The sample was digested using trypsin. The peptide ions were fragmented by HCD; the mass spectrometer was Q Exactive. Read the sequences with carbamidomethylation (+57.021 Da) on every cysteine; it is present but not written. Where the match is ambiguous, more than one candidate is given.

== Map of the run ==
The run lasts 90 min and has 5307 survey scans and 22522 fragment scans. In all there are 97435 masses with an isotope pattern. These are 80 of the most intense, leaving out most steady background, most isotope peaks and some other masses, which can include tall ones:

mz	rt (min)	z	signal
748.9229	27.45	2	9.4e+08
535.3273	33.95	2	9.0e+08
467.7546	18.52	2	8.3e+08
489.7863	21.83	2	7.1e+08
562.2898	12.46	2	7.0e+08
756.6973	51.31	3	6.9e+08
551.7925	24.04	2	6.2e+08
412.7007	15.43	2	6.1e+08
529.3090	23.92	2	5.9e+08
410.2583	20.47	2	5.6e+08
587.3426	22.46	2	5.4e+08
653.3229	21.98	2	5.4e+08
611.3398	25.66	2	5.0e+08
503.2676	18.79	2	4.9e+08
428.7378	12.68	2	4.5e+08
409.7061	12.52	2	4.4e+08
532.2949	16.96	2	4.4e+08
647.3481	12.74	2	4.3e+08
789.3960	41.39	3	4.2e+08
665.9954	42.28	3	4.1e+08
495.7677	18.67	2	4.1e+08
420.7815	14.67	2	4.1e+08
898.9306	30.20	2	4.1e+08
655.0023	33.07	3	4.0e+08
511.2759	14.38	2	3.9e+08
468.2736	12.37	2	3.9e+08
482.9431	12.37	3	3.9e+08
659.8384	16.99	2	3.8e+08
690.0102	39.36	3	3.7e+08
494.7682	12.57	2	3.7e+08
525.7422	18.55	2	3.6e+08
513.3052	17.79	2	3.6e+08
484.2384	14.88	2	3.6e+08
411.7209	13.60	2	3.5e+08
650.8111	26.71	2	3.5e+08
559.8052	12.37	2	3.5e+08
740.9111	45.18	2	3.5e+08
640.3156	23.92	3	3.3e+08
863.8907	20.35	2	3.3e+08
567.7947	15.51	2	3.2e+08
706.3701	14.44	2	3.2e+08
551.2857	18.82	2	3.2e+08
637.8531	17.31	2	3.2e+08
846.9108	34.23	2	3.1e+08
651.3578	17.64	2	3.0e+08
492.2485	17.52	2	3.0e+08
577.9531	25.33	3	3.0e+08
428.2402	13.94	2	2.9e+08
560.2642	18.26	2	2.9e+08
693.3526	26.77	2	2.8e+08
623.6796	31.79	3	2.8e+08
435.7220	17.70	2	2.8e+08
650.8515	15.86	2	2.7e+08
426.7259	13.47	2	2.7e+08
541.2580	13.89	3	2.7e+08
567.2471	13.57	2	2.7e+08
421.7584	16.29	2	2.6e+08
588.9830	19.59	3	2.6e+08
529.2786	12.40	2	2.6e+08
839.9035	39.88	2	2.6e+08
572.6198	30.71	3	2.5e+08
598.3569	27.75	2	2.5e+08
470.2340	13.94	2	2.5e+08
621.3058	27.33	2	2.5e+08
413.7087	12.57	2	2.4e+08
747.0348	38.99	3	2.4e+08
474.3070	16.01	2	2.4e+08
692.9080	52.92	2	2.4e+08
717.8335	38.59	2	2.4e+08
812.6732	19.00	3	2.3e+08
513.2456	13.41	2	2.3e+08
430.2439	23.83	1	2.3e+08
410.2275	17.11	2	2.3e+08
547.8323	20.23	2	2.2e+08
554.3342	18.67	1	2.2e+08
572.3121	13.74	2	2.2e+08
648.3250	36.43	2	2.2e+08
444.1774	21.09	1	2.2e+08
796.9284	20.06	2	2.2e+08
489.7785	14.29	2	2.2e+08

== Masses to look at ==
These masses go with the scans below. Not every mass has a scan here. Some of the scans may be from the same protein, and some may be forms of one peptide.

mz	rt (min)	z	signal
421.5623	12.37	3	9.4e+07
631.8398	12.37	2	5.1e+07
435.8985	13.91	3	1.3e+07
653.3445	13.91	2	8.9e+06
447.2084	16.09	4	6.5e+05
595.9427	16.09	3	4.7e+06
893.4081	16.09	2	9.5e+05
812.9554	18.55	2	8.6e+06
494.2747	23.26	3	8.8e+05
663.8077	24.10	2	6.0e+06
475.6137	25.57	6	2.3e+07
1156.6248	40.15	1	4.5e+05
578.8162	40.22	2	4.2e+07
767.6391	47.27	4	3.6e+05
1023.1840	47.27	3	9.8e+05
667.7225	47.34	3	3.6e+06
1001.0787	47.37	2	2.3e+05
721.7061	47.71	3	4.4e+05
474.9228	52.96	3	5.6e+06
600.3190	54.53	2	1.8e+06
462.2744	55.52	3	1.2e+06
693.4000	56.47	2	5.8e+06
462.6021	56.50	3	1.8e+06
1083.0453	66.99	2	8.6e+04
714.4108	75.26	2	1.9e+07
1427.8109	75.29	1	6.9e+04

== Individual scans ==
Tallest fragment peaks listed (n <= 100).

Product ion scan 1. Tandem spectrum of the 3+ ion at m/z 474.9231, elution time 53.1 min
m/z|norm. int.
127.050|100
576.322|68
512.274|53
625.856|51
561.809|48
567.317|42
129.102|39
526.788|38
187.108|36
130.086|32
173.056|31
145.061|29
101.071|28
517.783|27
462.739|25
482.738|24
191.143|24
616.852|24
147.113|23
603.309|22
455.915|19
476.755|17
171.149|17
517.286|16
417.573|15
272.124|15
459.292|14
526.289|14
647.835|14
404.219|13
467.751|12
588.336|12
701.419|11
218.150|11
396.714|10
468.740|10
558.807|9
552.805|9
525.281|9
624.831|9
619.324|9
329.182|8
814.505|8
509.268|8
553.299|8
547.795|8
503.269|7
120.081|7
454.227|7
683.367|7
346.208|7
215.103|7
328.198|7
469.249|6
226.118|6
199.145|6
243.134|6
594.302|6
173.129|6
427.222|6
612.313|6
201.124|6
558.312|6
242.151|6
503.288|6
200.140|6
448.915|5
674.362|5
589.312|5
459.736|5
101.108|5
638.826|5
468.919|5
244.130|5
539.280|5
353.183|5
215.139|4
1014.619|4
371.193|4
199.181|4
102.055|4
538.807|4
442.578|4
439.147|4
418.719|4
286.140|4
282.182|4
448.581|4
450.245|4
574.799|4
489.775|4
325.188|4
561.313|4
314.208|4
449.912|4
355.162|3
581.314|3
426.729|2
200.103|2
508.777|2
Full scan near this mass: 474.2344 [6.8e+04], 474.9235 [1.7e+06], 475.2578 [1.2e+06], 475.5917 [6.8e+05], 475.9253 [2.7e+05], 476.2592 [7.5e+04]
Interpretation: none found

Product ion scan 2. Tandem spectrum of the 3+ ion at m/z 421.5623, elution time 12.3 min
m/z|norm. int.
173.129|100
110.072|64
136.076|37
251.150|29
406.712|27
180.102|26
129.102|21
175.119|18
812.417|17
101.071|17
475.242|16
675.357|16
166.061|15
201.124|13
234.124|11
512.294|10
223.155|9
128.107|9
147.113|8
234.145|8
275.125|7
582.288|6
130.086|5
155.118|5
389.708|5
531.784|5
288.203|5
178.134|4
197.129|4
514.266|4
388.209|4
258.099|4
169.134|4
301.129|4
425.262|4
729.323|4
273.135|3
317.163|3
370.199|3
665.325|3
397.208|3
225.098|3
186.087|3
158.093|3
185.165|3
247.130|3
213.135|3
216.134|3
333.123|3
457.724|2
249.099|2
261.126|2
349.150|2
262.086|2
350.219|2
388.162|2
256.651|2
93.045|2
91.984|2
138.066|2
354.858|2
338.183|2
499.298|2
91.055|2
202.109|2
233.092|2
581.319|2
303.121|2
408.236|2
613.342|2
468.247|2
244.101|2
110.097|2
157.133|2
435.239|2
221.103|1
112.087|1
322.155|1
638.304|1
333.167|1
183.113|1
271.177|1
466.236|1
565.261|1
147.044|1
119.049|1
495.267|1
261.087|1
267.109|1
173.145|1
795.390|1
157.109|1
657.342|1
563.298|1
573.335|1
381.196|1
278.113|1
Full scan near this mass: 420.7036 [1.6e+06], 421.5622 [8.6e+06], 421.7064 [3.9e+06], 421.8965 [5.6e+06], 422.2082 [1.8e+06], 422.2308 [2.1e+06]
Interpretation: TVLHHYSHLR
Estimated confidence: fairly confident, 90%
What each peak is: 175.119 y1+ +R, 288.203 y2+ +L, 425.262 y3+ +H, 213.135 y3++, 512.294 y4+ +S, 256.651 y4++, 675.357 y5+ +Y, 338.183 y5++, 812.417 y6+ +H, 406.712 y6++, 475.242 y7++ +H, 317.163 y7+++, 531.784 y8++ +L, 354.858 y8+++, 581.319 y9++ +V, 201.124 b2+ +TV, 157.109 y1-H2O+, 158.093 y1-NH3+, 271.177 y2-NH3+, 408.236 y3-NH3+, 495.267 y4-NH3+, 657.342 y5-H2O+, 795.390 y6-NH3+, 466.236 y7-H2O++, 183.113 b2-H2O+, 173.129 a2+, 223.155 LH-CO internal, 225.098 SH internal, 247.130 HH-CO internal, 251.150 LH internal, 273.135 HY-CO internal, 275.125 HH internal, 301.129 HY internal, 350.219 VLH internal, 388.162 HYS internal, 388.209 LHH internal, 110.072 imm. H, 112.087 imm. R-NH3, 136.076 imm. Y

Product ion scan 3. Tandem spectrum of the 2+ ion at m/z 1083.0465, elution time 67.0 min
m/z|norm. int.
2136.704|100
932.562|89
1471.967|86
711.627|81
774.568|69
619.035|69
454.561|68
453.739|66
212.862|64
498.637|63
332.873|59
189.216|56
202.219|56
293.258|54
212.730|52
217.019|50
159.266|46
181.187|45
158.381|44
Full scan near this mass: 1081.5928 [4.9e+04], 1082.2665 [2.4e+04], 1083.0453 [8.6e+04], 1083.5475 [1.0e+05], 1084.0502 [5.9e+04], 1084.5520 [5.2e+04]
Interpretation: [Acetyl]-SSAGGESASSELQAGVKTSTLR
Estimated confidence: doubtful, 35%
What each peak is: 932.562 y9+

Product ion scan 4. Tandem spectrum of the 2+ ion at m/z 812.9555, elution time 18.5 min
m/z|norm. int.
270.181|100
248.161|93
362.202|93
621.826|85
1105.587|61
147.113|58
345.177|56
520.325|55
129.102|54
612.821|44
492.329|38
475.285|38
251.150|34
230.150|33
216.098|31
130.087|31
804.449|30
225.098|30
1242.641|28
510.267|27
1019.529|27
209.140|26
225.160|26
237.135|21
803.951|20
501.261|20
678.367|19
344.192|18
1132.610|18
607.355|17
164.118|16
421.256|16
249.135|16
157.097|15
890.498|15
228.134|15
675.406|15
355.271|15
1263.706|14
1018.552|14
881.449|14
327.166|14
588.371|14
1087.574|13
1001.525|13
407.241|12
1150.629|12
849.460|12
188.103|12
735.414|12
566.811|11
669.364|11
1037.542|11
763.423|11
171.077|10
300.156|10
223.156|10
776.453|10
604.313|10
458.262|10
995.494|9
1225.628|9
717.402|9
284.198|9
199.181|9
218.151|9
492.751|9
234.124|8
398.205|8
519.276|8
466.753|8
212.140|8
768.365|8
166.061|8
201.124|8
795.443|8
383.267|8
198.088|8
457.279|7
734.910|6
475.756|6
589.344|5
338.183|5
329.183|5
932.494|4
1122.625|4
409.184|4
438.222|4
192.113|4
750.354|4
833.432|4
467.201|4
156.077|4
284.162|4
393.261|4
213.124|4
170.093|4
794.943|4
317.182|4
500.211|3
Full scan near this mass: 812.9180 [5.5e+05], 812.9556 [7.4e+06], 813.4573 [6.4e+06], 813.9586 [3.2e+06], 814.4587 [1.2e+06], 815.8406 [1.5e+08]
Interpretation: VGLLHSQNTSLLNTK
Estimated confidence: tentative, 60%
Competing matches: VGLLHSQNTSLINTK, doubtful, 35%
The sequence fits with Ile and with Leu.
What each peak is (best match): 147.113 y1+ +K, 248.161 y2+ +T, 362.202 y3+ +N, 475.285 y4+ +L, 588.371 y5+ +L, 675.406 y6+ +S, 776.453 y7+ +T, 890.498 y8+ +N, 1018.552 y9+ +Q, 1105.587 y10+ +S, 1242.641 y11+ +H, 621.826 y11++, 678.367 y12++ +L, 734.910 y13++ +L, 763.423 y14++ +G, 157.097 b2+ +VG, 270.181 b3+ +L, 383.267 b4+ +L, 520.325 b5+ +H, 607.355 b6+ +S, 735.414 b7+ +Q, 849.460 b8+ +N, 475.756 b9++ +T, 1037.542 b10+ +S, 519.276 b10++, 1150.629 b11+ +L, 1263.706 b12+ +L, 130.087 y1-NH3+, 230.150 y2-H2O+, 344.192 y3-H2O+, 345.177 y3-NH3+, 457.279 y4-H2O+, 458.262 y4-NH3+, 1001.525 y9-NH3+, 501.261 y9-NH3++, 1087.574 y10-H2O+, 1225.628 y11-NH3+, 612.821 y11-H2O++, 669.364 y12-H2O++, 589.344 b6-H2O+, 717.402 b7-H2O+, 932.494 b9-H2O+, 466.753 b9-H2O++, 1019.529 b10-H2O+, 510.267 b10-H2O++, 1132.610 b11-H2O+, 566.811 b11-H2O++, 129.102 a2+, 355.271 a4+, 492.329 a5+, 1122.625 a11+, 803.951 p-H2O++, 804.449 p-NH3++, 188.103 SQ-CO internal, 198.088 SQ-H2O internal, 201.124 SL internal, 216.098 SQ internal, 223.156 LH-CO internal, 225.098 HS internal, 228.134 LN internal, 251.150 LH internal, 284.198 GLL internal, 329.183 LNT internal, 338.183 LHS internal, 421.256 GLLH internal, 467.201 HSQN internal

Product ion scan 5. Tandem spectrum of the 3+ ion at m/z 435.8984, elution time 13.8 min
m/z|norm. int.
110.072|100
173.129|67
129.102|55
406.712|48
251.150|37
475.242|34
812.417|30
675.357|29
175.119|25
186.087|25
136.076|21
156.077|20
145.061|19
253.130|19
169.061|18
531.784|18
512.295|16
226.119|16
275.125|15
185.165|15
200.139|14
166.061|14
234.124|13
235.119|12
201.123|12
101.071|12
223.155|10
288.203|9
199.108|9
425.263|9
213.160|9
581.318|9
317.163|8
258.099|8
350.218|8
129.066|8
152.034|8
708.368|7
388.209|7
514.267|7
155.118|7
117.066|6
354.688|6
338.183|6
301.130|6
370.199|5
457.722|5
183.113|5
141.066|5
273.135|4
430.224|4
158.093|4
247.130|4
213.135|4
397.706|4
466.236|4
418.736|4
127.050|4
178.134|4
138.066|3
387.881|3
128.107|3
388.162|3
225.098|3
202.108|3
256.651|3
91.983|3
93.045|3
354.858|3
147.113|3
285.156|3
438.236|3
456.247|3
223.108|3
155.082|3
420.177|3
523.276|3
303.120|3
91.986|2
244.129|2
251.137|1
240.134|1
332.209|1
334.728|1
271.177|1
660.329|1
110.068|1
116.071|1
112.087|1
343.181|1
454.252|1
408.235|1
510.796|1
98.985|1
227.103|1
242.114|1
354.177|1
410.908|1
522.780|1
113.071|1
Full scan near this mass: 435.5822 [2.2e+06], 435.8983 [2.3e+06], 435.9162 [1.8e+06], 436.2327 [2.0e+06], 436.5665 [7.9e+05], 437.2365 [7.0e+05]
Against scan 2, the neutral mass is about 43.01 Da heavier. The peaks in common include scan 2's y5++, y6+, y6++, y7++, y7+++, y8++, y8+++ and y9++. Moved by the same mass: scan 2's b2+ to 244.129.
Interpretation: [Carbamyl]-TVLHHYSHLR
Estimated confidence: fairly confident, 85%
What each peak is: 175.119 y1+ +R, 288.203 y2+ +L, 425.263 y3+ +H, 213.135 y3++, 512.295 y4+ +S, 256.651 y4++, 675.357 y5+ +Y, 338.183 y5++, 812.417 y6+ +H, 406.712 y6++, 475.242 y7++ +H, 317.163 y7+++, 531.784 y8++ +L, 354.858 y8+++, 581.318 y9++ +V, 387.881 y9+++, 145.061 b1+ +[Carbamyl]-T, 244.129 b2+ +V, 397.706 b6++, 158.093 y1-NH3+, 271.177 y2-NH3+, 408.235 y3-NH3+, 466.236 y7-H2O++, 522.780 y8-H2O++, 523.276 y8-NH3++, 226.119 b2-H2O+, 117.066 a1+, 430.224 p-NH3+++, 185.165 VL-CO internal, 213.160 VL internal, 223.155 LH-CO internal, 225.098 SH internal, 247.130 HH-CO internal, 251.150 LH internal, 273.135 HY-CO internal, 275.125 HH internal, 301.130 HY internal, 350.218 VLH internal, 388.162 HYS internal, 388.209 LHH internal, 110.072 imm. H, 112.087 imm. R-NH3, 136.076 imm. Y

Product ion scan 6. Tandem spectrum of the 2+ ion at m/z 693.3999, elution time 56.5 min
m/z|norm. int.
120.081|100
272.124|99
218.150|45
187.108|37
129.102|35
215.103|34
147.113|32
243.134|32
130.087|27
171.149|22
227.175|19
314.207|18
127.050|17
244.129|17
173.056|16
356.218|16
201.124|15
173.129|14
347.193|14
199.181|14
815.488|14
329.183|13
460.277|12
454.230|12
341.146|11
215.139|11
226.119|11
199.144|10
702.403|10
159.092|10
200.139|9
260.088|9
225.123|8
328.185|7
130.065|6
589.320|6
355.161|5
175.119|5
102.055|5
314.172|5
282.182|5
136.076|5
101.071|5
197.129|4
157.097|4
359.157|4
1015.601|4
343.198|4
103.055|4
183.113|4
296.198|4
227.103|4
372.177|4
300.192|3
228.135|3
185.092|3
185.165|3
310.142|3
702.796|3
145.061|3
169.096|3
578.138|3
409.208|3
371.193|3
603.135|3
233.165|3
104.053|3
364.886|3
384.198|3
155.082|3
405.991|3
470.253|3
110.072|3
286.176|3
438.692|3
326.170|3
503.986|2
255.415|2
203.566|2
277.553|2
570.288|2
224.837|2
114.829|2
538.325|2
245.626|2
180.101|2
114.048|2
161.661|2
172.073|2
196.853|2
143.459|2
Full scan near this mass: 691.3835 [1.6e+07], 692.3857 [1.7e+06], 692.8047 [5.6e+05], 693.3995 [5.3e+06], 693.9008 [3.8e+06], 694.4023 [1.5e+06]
Interpretation: GDVVSILLELQ[Deamidated]AK
Estimated confidence: confident, 99%
What each peak is: 147.113 y1+ +K, 218.150 y2+ +A, 347.193 y3+ +Q[Deamidated], 460.277 y4+ +L, 589.320 y5+ +E, 702.403 y6+ +L, 815.488 y7+ +L, 1015.601 y9+ +SI, 173.056 b2+ +GD, 272.124 b3+ +V, 371.193 b4+ +V, 129.102 y1-H2O+, 130.087 y1-NH3+, 200.139 y2-H2O+, 201.124 y2-NH3+, 329.183 y3-H2O+, 145.061 a2+, 244.129 a3+, 343.198 a4+, 282.182 VSI-H2O internal, 286.176 VVS internal, 296.198 SIL-H2O internal, 300.192 VSI internal, 314.172 DVV internal, 314.207 SIL internal, 356.218 LLE internal, 372.177 ELQ[Deamidated] internal, 102.055 imm. E

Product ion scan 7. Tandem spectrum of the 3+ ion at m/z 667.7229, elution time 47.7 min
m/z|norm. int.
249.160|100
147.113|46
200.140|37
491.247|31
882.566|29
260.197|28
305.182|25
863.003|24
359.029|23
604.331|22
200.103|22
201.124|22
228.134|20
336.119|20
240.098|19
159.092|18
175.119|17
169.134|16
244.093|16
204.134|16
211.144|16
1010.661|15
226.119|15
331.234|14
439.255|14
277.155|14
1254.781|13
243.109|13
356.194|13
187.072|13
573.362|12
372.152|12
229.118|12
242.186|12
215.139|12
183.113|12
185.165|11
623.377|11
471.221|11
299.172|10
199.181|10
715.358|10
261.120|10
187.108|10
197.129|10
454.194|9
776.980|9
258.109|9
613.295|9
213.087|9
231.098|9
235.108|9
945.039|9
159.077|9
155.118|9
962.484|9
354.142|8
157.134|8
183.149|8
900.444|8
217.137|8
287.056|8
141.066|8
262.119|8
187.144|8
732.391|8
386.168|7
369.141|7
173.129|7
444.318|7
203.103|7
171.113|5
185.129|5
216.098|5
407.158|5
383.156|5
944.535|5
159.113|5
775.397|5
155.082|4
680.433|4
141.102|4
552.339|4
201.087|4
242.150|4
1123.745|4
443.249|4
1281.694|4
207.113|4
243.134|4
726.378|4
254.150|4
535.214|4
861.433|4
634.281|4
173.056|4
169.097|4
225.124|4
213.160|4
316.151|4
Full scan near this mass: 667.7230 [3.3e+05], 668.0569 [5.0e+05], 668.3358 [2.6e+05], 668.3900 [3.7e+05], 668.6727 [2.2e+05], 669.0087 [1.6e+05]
Interpretation: IYGDAQVMLKPLVEIALK
Estimated confidence: confident, 99%
What each peak is: 147.113 y1+ +K, 260.197 y2+ +L, 331.234 y3+ +A, 444.318 y4+ +I, 573.362 y5+ +E, 882.566 y8+ +PLV, 1010.661 y9+ +K, 1123.745 y10+ +L, 1254.781 y11+ +M, 776.980 y14++ +AQV, 863.003 y16++ +GD, 944.535 y17++ +Y, 277.155 b2+ +IY, 242.186 y2-H2O+, 249.160 a2+, 244.093 GDA internal, 299.172 AQV internal, 336.119 YGD internal, 372.152 GDAQ internal, 407.158 YGDA internal, 439.255 PLVE internal, 552.339 PLVEI internal, 623.377 PLVEIA internal, 945.039 y17++ M+1
Apparently also in the isolation window: NLQQEISDLTEQIGETGK (3+), giving 204.134 y2+, 228.134 b2+, 305.182 y3+, 356.194 b3+, 491.247 y5+, 604.331 y6+, 613.295 b5+, 726.378 b6+, 732.391 y7+, 861.433 y8+, 962.484 y9+

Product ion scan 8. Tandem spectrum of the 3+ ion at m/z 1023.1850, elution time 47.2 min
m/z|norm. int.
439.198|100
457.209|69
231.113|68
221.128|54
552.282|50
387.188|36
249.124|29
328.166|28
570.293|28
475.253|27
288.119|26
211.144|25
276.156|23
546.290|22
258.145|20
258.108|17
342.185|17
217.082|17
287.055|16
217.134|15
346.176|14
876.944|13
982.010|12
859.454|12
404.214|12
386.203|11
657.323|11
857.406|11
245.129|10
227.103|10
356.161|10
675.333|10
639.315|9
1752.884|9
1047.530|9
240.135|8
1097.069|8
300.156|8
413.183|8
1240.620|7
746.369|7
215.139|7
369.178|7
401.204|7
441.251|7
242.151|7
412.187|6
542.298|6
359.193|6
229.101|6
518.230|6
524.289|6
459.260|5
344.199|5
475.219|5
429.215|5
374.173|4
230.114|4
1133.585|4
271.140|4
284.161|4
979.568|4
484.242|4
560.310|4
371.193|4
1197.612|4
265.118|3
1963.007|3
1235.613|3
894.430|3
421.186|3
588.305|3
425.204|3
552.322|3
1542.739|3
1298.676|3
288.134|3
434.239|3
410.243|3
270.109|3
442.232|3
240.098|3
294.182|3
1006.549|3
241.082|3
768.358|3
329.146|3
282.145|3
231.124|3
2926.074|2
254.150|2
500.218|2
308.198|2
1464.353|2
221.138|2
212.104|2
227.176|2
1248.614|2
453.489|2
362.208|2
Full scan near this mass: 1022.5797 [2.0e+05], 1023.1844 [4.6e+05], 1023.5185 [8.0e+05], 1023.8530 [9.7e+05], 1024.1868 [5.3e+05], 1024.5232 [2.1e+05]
Interpretation: EPFTLSEAVMPIPLPERGEDLAEAAQEK
Estimated confidence: confident, 99%
What each peak is: 276.156 y2+ +EK, 404.214 y3+ +Q, 475.253 y4+ +A, 546.290 y5+ +A, 746.369 y7+ +AE, 859.454 y8+ +L, 1542.739 y14+, 1752.884 y16+ +PL, 876.944 y16++, 1963.007 y18+ +PI, 982.010 y18++, 1097.069 y20++ +VM, 1240.620 y23++ +SEA, 227.103 b2+ +EP, 374.173 b3+ +F, 475.219 b4+ +T, 588.305 b5+ +L, 675.333 b6+ +S, 1047.530 b19++, 258.145 y2-H2O+, 386.203 y3-H2O+, 387.188 y3-NH3+, 356.161 b3-H2O+, 457.209 b4-H2O+, 570.293 b5-H2O+, 657.323 b6-H2O+, 857.406 b8-H2O+, 346.176 a3+, 560.310 a5+, 270.109 SEA-H2O internal, 271.140 AAQ internal, 282.145 EAV-H2O internal, 288.119 SEA internal, 300.156 EAV internal, 308.198 PIP internal, 329.146 AQE internal, 342.185 MPI internal, 344.199 FTL-H2O internal, 362.208 FTL internal, 401.204 LSEA internal, 441.251 VMPI internal, 459.260 PFTL internal

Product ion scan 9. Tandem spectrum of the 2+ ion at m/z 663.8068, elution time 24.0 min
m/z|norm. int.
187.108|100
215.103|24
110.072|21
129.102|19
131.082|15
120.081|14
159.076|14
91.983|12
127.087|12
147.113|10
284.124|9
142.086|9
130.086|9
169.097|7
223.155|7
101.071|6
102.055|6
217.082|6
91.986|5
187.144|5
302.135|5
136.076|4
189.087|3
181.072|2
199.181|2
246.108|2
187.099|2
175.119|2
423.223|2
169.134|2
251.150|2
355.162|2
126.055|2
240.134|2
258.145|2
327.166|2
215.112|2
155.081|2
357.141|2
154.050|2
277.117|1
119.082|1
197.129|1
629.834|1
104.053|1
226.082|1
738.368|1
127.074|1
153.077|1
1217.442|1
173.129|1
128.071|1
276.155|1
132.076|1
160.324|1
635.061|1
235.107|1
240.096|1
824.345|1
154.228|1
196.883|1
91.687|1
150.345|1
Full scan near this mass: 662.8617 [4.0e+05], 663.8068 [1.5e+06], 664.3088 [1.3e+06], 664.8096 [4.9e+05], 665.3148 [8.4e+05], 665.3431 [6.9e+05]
Interpretation: DVSASEISDFEK
Estimated confidence: leaning, 80%
What each peak is: 147.113 y1+ +K, 276.155 y2+ +E, 423.223 y3+ +F, 738.368 y6+ +ISD, 215.103 b2+ +DV, 302.135 b3+ +S, 129.102 y1-H2O+, 130.086 y1-NH3+, 258.145 y2-H2O+, 284.124 b3-H2O+, 355.162 b4-H2O+, 187.108 a2+, 131.082 SA-CO internal, 159.076 SA internal, 189.087 SE-CO internal, 217.082 SE internal, 246.108 SAS internal, 277.117 FE internal, 102.055 imm. E, 120.081 imm. F

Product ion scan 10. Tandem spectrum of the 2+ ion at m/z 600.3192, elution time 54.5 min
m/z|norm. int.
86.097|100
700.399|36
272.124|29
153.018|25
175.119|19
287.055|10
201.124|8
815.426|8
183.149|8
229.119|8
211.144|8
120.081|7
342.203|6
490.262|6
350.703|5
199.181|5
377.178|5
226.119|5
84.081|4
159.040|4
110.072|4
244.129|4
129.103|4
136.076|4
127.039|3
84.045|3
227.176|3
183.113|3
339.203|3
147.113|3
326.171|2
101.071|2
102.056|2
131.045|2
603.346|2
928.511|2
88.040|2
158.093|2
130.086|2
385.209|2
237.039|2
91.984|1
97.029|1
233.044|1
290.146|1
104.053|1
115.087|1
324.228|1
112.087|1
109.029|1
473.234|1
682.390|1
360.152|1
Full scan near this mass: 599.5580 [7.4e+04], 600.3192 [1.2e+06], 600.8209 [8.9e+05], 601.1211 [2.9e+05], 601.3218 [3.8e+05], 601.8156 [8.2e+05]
Interpretation: [Carbamyl]-DLLDPIISDR
Estimated confidence: fairly confident, 90%
What each peak is: 175.119 y1+ +R, 290.146 y2+ +D, 377.178 y3+ +S, 490.262 y4+ +I, 603.346 y5+ +I, 700.399 y6+ +P, 350.703 y6++, 815.426 y7+ +D, 928.511 y8+ +L, 159.040 b1+ +[Carbamyl]-D, 272.124 b2+ +L, 385.209 b3+ +L, 158.093 y1-NH3+, 360.152 y3-NH3+, 473.234 y4-NH3+, 682.390 y6-H2O+, 131.045 a1+, 244.129 a2+, 183.113 IS-H2O internal, 183.149 PI-CO internal, 199.181 LL-CO internal, 201.124 IS internal, 211.144 PI internal, 227.176 LL internal, 229.119 LD internal, 324.228 PII internal, 326.171 LDP internal, 342.203 LLD internal, 86.097 imm. L/I, 88.040 imm. D, 112.087 imm. R-NH3

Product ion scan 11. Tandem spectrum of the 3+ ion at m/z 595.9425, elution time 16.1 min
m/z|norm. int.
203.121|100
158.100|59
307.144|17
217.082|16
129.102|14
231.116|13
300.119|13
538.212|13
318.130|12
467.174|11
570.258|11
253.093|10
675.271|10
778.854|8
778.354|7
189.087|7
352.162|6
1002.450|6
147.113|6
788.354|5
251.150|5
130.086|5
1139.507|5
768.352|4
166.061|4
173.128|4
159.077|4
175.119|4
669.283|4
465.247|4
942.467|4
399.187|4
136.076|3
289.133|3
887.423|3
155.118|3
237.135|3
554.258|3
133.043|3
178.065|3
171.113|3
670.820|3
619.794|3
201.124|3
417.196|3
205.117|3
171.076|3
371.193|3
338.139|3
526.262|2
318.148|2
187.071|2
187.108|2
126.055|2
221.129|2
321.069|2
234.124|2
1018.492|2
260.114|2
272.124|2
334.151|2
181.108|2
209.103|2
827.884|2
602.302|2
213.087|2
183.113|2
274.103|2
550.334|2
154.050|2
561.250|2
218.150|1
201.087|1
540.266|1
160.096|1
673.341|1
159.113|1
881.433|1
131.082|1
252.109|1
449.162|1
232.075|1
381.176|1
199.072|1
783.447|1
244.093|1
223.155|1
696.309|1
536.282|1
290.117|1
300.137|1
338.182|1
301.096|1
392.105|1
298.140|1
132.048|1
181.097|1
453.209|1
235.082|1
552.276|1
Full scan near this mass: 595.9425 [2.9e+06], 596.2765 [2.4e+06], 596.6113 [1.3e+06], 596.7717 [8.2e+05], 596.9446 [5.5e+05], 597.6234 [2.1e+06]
Interpretation: MVSETVHDVLHACCK
Estimated confidence: confident, 99%
What each peak is: 147.113 y1+ +K, 307.144 y2+ +C, 467.174 y3+ +C, 538.212 y4+ +A, 675.271 y5+ +H, 338.139 y5++, 788.354 y6+ +L, 887.423 y7+ +V, 1002.450 y8+ +D, 1139.507 y9+ +H, 570.258 y9++, 619.794 y10++ +V, 778.354 y13++ +SET, 827.884 y14++ +V, 231.116 b2+ +MV, 318.148 b3+ +S, 129.102 y1-H2O+, 130.086 y1-NH3+, 289.133 y2-H2O+, 290.117 y2-NH3+, 449.162 y3-H2O+, 561.250 y9-H2O++, 300.137 b3-H2O+, 203.121 a2+, 159.113 VS-CO internal, 173.128 TV-CO internal, 181.108 HA-CO internal, 183.113 TV-H2O internal, 187.108 VS internal, 189.087 SE-CO internal, 199.072 SE-H2O internal, 201.124 TV internal, 209.103 HA internal, 217.082 SE internal, 223.155 LH-CO internal, 232.075 AC internal, 237.135 VH internal, 251.150 LH internal, 253.093 HD internal, 300.119 SET-H2O internal, 318.130 SET internal, 321.069 CC internal, 338.182 TVH internal, 352.162 VHD internal, 392.105 ACC internal, 417.196 VSET internal, 453.209 TVHD internal, 465.247 HDVL internal, 133.043 imm. C(cam), 778.854 y13++ M+1

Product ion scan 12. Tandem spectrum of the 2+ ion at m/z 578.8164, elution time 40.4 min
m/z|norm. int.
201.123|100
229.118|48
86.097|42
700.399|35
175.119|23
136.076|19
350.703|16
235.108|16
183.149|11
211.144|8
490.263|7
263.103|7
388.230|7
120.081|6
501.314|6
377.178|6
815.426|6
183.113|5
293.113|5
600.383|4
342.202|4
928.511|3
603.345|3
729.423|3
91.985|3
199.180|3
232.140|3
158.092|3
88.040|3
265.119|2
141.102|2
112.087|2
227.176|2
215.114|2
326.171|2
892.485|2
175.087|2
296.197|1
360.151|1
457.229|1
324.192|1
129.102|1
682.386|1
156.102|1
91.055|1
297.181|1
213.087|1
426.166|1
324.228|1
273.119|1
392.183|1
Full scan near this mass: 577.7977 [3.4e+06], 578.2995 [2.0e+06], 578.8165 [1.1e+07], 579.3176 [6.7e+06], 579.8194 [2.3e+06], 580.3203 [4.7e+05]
Relative to scan 10, this peptide measures about 43.01 Da lighter. Recurring here: scan 10's y1+, y3+, y4+, y5+, y6+, y6++, y7+ and y8+. Shifted by that mass: that scan's b2+ to 229.118, b3+ to 342.202.
Interpretation: DLLDPIISDR
Estimated confidence: confident, 99%
What each peak is: 175.119 y1+ +R, 377.178 y3+ +SD, 490.263 y4+ +I, 603.345 y5+ +I, 700.399 y6+ +P, 350.703 y6++, 815.426 y7+ +D, 928.511 y8+ +L, 229.118 b2+ +DL, 342.202 b3+ +L, 457.229 b4+ +D, 158.092 y1-NH3+, 273.119 y2-NH3+, 360.151 y3-NH3+, 682.386 y6-H2O+, 324.192 b3-H2O+, 88.040 a1+, 201.123 a2+, 183.149 PI-CO internal, 199.180 LL-CO internal, 211.144 PI internal, 213.087 DP internal, 227.176 LL internal, 324.228 PII internal, 326.171 LDP internal, 86.097 imm. L/I, 112.087 imm. R-NH3

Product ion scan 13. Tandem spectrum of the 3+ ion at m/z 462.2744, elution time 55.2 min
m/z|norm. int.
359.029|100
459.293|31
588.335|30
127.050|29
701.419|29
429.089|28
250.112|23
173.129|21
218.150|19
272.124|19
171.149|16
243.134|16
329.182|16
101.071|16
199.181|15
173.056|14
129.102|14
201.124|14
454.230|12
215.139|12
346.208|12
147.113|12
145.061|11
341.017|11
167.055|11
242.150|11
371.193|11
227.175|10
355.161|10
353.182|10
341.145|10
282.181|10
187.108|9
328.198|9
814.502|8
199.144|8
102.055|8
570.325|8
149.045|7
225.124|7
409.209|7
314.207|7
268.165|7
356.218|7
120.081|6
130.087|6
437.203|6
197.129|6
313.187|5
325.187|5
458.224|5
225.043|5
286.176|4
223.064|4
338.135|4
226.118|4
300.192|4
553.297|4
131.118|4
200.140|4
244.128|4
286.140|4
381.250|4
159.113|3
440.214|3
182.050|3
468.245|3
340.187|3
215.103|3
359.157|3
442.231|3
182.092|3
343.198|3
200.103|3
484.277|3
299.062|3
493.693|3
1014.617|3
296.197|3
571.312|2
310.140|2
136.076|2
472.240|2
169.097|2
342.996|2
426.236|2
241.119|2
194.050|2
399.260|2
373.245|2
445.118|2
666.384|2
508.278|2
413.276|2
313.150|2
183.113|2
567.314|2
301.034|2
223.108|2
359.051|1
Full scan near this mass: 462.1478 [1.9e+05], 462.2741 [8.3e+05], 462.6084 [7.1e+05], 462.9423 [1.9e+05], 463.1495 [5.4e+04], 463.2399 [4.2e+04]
Compared with scan 6, this peptide measures about 0.98 Da lighter. The peaks in common include that scan's b2+, b3+, b4+, y1+ and y2+. Moved by the same mass: that scan's y3+ to 346.208, y4+ to 459.293, y5+ to 588.335, y6+ to 701.419, y7+ to 814.502.
Interpretation: GDVVSILLELQAK
Estimated confidence: confident, 99%
What each peak is: 147.113 y1+ +K, 218.150 y2+ +A, 346.208 y3+ +Q, 459.293 y4+ +L, 588.335 y5+ +E, 701.419 y6+ +L, 814.502 y7+ +L, 1014.617 y9+ +SI, 173.056 b2+ +GD, 272.124 b3+ +V, 371.193 b4+ +V, 458.224 b5+ +S, 571.312 b6+ +I, 129.102 y1-H2O+, 130.087 y1-NH3+, 200.140 y2-H2O+, 201.124 y2-NH3+, 328.198 y3-H2O+, 329.182 y3-NH3+, 570.325 y5-H2O+, 353.182 b4-H2O+, 440.214 b5-H2O+, 553.297 b6-H2O+, 666.384 b7-H2O+, 145.061 a2+, 244.128 a3+, 343.198 a4+, 268.165 VVS-H2O internal, 282.181 VSI-H2O internal, 286.176 VVS internal, 296.197 SIL-H2O internal, 300.192 VSI internal, 313.187 LQA internal, 314.207 SIL internal, 356.218 LLE internal, 399.260 VVSI internal, 413.276 VSIL internal, 442.231 ELQA internal, 484.277 LELQ internal, 101.071 imm. Q, 102.055 imm. E

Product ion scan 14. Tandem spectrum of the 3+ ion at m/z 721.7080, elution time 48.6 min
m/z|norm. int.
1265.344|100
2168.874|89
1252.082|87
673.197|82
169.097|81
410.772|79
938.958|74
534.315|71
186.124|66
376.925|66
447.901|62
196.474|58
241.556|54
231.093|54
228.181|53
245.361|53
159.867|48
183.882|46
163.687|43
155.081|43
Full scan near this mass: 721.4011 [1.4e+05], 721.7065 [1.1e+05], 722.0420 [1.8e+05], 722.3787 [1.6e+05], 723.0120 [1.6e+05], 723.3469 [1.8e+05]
Interpretation: none found

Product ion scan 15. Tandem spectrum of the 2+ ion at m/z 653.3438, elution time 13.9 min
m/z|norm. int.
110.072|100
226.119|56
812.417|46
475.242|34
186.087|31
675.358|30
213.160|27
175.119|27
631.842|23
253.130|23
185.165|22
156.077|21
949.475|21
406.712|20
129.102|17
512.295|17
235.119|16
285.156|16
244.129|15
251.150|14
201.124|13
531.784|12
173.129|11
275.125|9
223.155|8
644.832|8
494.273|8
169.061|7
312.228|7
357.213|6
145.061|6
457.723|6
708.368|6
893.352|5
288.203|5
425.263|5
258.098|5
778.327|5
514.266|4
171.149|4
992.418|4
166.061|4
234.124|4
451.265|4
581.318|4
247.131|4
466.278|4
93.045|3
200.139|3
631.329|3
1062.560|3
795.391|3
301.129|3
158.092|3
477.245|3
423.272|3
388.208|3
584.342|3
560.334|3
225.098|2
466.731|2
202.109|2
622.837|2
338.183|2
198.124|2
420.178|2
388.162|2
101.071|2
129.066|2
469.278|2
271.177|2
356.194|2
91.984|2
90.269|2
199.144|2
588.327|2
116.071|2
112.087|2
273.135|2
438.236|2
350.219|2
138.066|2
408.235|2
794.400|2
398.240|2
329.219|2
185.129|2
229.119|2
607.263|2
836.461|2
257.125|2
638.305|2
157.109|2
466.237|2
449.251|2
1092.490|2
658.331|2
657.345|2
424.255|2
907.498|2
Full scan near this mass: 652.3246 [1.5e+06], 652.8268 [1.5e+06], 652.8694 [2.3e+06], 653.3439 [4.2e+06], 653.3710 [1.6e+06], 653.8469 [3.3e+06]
Same neutral mass as scan 5, at another charge and at about the same time. Shared peaks include that scan's y4+, y5+, y5++, y6+, y6++, y7++, y8++ and y9++.
Interpretation: [Carbamyl]-TVLHHYSHLR
Estimated confidence: fairly confident, 90%
What each peak is: 175.119 y1+ +R, 288.203 y2+ +L, 425.263 y3+ +H, 512.295 y4+ +S, 675.358 y5+ +Y, 338.183 y5++, 812.417 y6+ +H, 406.712 y6++, 949.475 y7+ +H, 475.242 y7++, 1062.560 y8+ +L, 531.784 y8++, 581.318 y9++ +V, 145.061 b1+ +[Carbamyl]-T, 244.129 b2+ +V, 357.213 b3+ +L, 494.273 b4+ +H, 631.329 b5+ +H, 794.400 b6+ +Y, 157.109 y1-H2O+, 158.092 y1-NH3+, 271.177 y2-NH3+, 408.235 y3-NH3+, 657.345 y5-H2O+, 658.331 y5-NH3+, 795.391 y6-NH3+, 466.237 y7-H2O++, 466.731 y7-NH3++, 226.119 b2-H2O+, 329.219 a3+, 466.278 a4+, 644.832 p-NH3++, 185.165 VL-CO internal, 213.160 VL internal, 223.155 LH-CO internal, 225.098 SH internal, 247.131 HH-CO internal, 251.150 LH internal, 273.135 HY-CO internal, 275.125 HH internal, 301.129 HY internal, 350.219 VLH internal, 388.162 HYS internal, 388.208 LHH internal, 110.072 imm. H, 112.087 imm. R-NH3

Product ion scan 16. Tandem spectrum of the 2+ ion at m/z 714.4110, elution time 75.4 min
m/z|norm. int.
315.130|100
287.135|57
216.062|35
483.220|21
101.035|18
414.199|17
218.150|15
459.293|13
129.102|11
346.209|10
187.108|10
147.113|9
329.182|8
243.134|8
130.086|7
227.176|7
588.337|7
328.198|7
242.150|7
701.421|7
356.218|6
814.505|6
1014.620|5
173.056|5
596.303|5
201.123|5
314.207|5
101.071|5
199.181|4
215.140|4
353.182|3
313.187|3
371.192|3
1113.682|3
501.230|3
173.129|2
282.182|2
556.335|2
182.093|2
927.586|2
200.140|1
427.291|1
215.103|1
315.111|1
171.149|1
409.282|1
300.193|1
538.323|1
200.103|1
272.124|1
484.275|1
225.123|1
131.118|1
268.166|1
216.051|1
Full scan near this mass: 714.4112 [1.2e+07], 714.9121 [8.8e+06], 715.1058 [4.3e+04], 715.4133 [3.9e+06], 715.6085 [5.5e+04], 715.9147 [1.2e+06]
Against scan 13, the neutral mass is about 43.01 Da heavier. The peaks in common include scan 13's y1+, y2+, y3+, y4+, y5+, y6+, y7+ and y9+. Moved by the same mass: scan 13's b2+ to 216.062, b3+ to 315.130, b4+ to 414.199, b5+ to 501.230.
Interpretation: [Carbamyl]-GDVVSILLELQAK
Estimated confidence: fairly confident, 90%
What each peak is: 147.113 y1+ +K, 218.150 y2+ +A, 346.209 y3+ +Q, 459.293 y4+ +L, 588.337 y5+ +E, 701.421 y6+ +L, 814.505 y7+ +L, 927.586 y8+ +I, 1014.620 y9+ +S, 1113.682 y10+ +V, 101.035 b1+ +[Carbamyl]-G, 216.062 b2+ +D, 315.130 b3+ +V, 414.199 b4+ +V, 501.230 b5+ +S, 129.102 y1-H2O+, 130.086 y1-NH3+, 200.140 y2-H2O+, 201.123 y2-NH3+, 328.198 y3-H2O+, 329.182 y3-NH3+, 483.220 b5-H2O+, 596.303 b6-H2O+, 287.135 a3+, 187.108 VS internal, 199.181 IL-CO internal, 200.103 QA internal, 215.103 DV internal, 215.140 LE-CO internal, 225.123 LE-H2O internal, 227.176 IL internal, 242.150 LQ internal, 243.134 LE internal, 282.182 VSI-H2O internal, 300.193 VSI internal, 313.187 LQA internal, 314.207 SIL internal, 353.182 ELQ-H2O internal, 356.218 LLE internal, 371.192 ELQ internal, 427.291 SILL internal, 484.275 LELQ internal, 101.071 imm. Q

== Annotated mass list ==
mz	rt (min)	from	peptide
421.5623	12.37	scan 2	TVLHHYSHLR
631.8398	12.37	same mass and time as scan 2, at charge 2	TVLHHYSHLR
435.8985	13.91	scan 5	[Carbamyl]-TVLHHYSHLR
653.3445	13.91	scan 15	[Carbamyl]-TVLHHYSHLR
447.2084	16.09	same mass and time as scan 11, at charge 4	MVSETVHDVLHACCK
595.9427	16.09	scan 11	MVSETVHDVLHACCK
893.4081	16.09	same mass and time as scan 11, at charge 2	MVSETVHDVLHACCK
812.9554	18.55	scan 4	VGLLHSQNTSLLNTK (I or L uncertain)
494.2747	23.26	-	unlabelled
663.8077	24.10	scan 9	DVSASEISDFEK (uncertain)
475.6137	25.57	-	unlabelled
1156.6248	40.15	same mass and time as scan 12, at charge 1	DLLDPIISDR
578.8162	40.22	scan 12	DLLDPIISDR
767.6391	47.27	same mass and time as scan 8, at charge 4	EPFTLSEAVMPIPLPERGEDLAEAAQEK
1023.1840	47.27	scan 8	EPFTLSEAVMPIPLPERGEDLAEAAQEK
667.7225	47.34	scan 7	IYGDAQVMLKPLVEIALK
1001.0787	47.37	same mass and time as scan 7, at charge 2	IYGDAQVMLKPLVEIALK
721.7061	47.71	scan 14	unlabelled
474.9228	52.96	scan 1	unlabelled
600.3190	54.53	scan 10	[Carbamyl]-DLLDPIISDR
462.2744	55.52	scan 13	GDVVSILLELQAK
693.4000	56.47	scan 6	GDVVSILLELQ[Deamidated]AK
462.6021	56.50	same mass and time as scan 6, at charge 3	GDVVSILLELQ[Deamidated]AK
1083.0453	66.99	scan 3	[Acetyl]-SSAGGESASSELQAGVKTSTLR (only a guess)
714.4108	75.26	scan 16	[Carbamyl]-GDVVSILLELQAK
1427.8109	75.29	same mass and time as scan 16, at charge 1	[Carbamyl]-GDVVSILLELQAK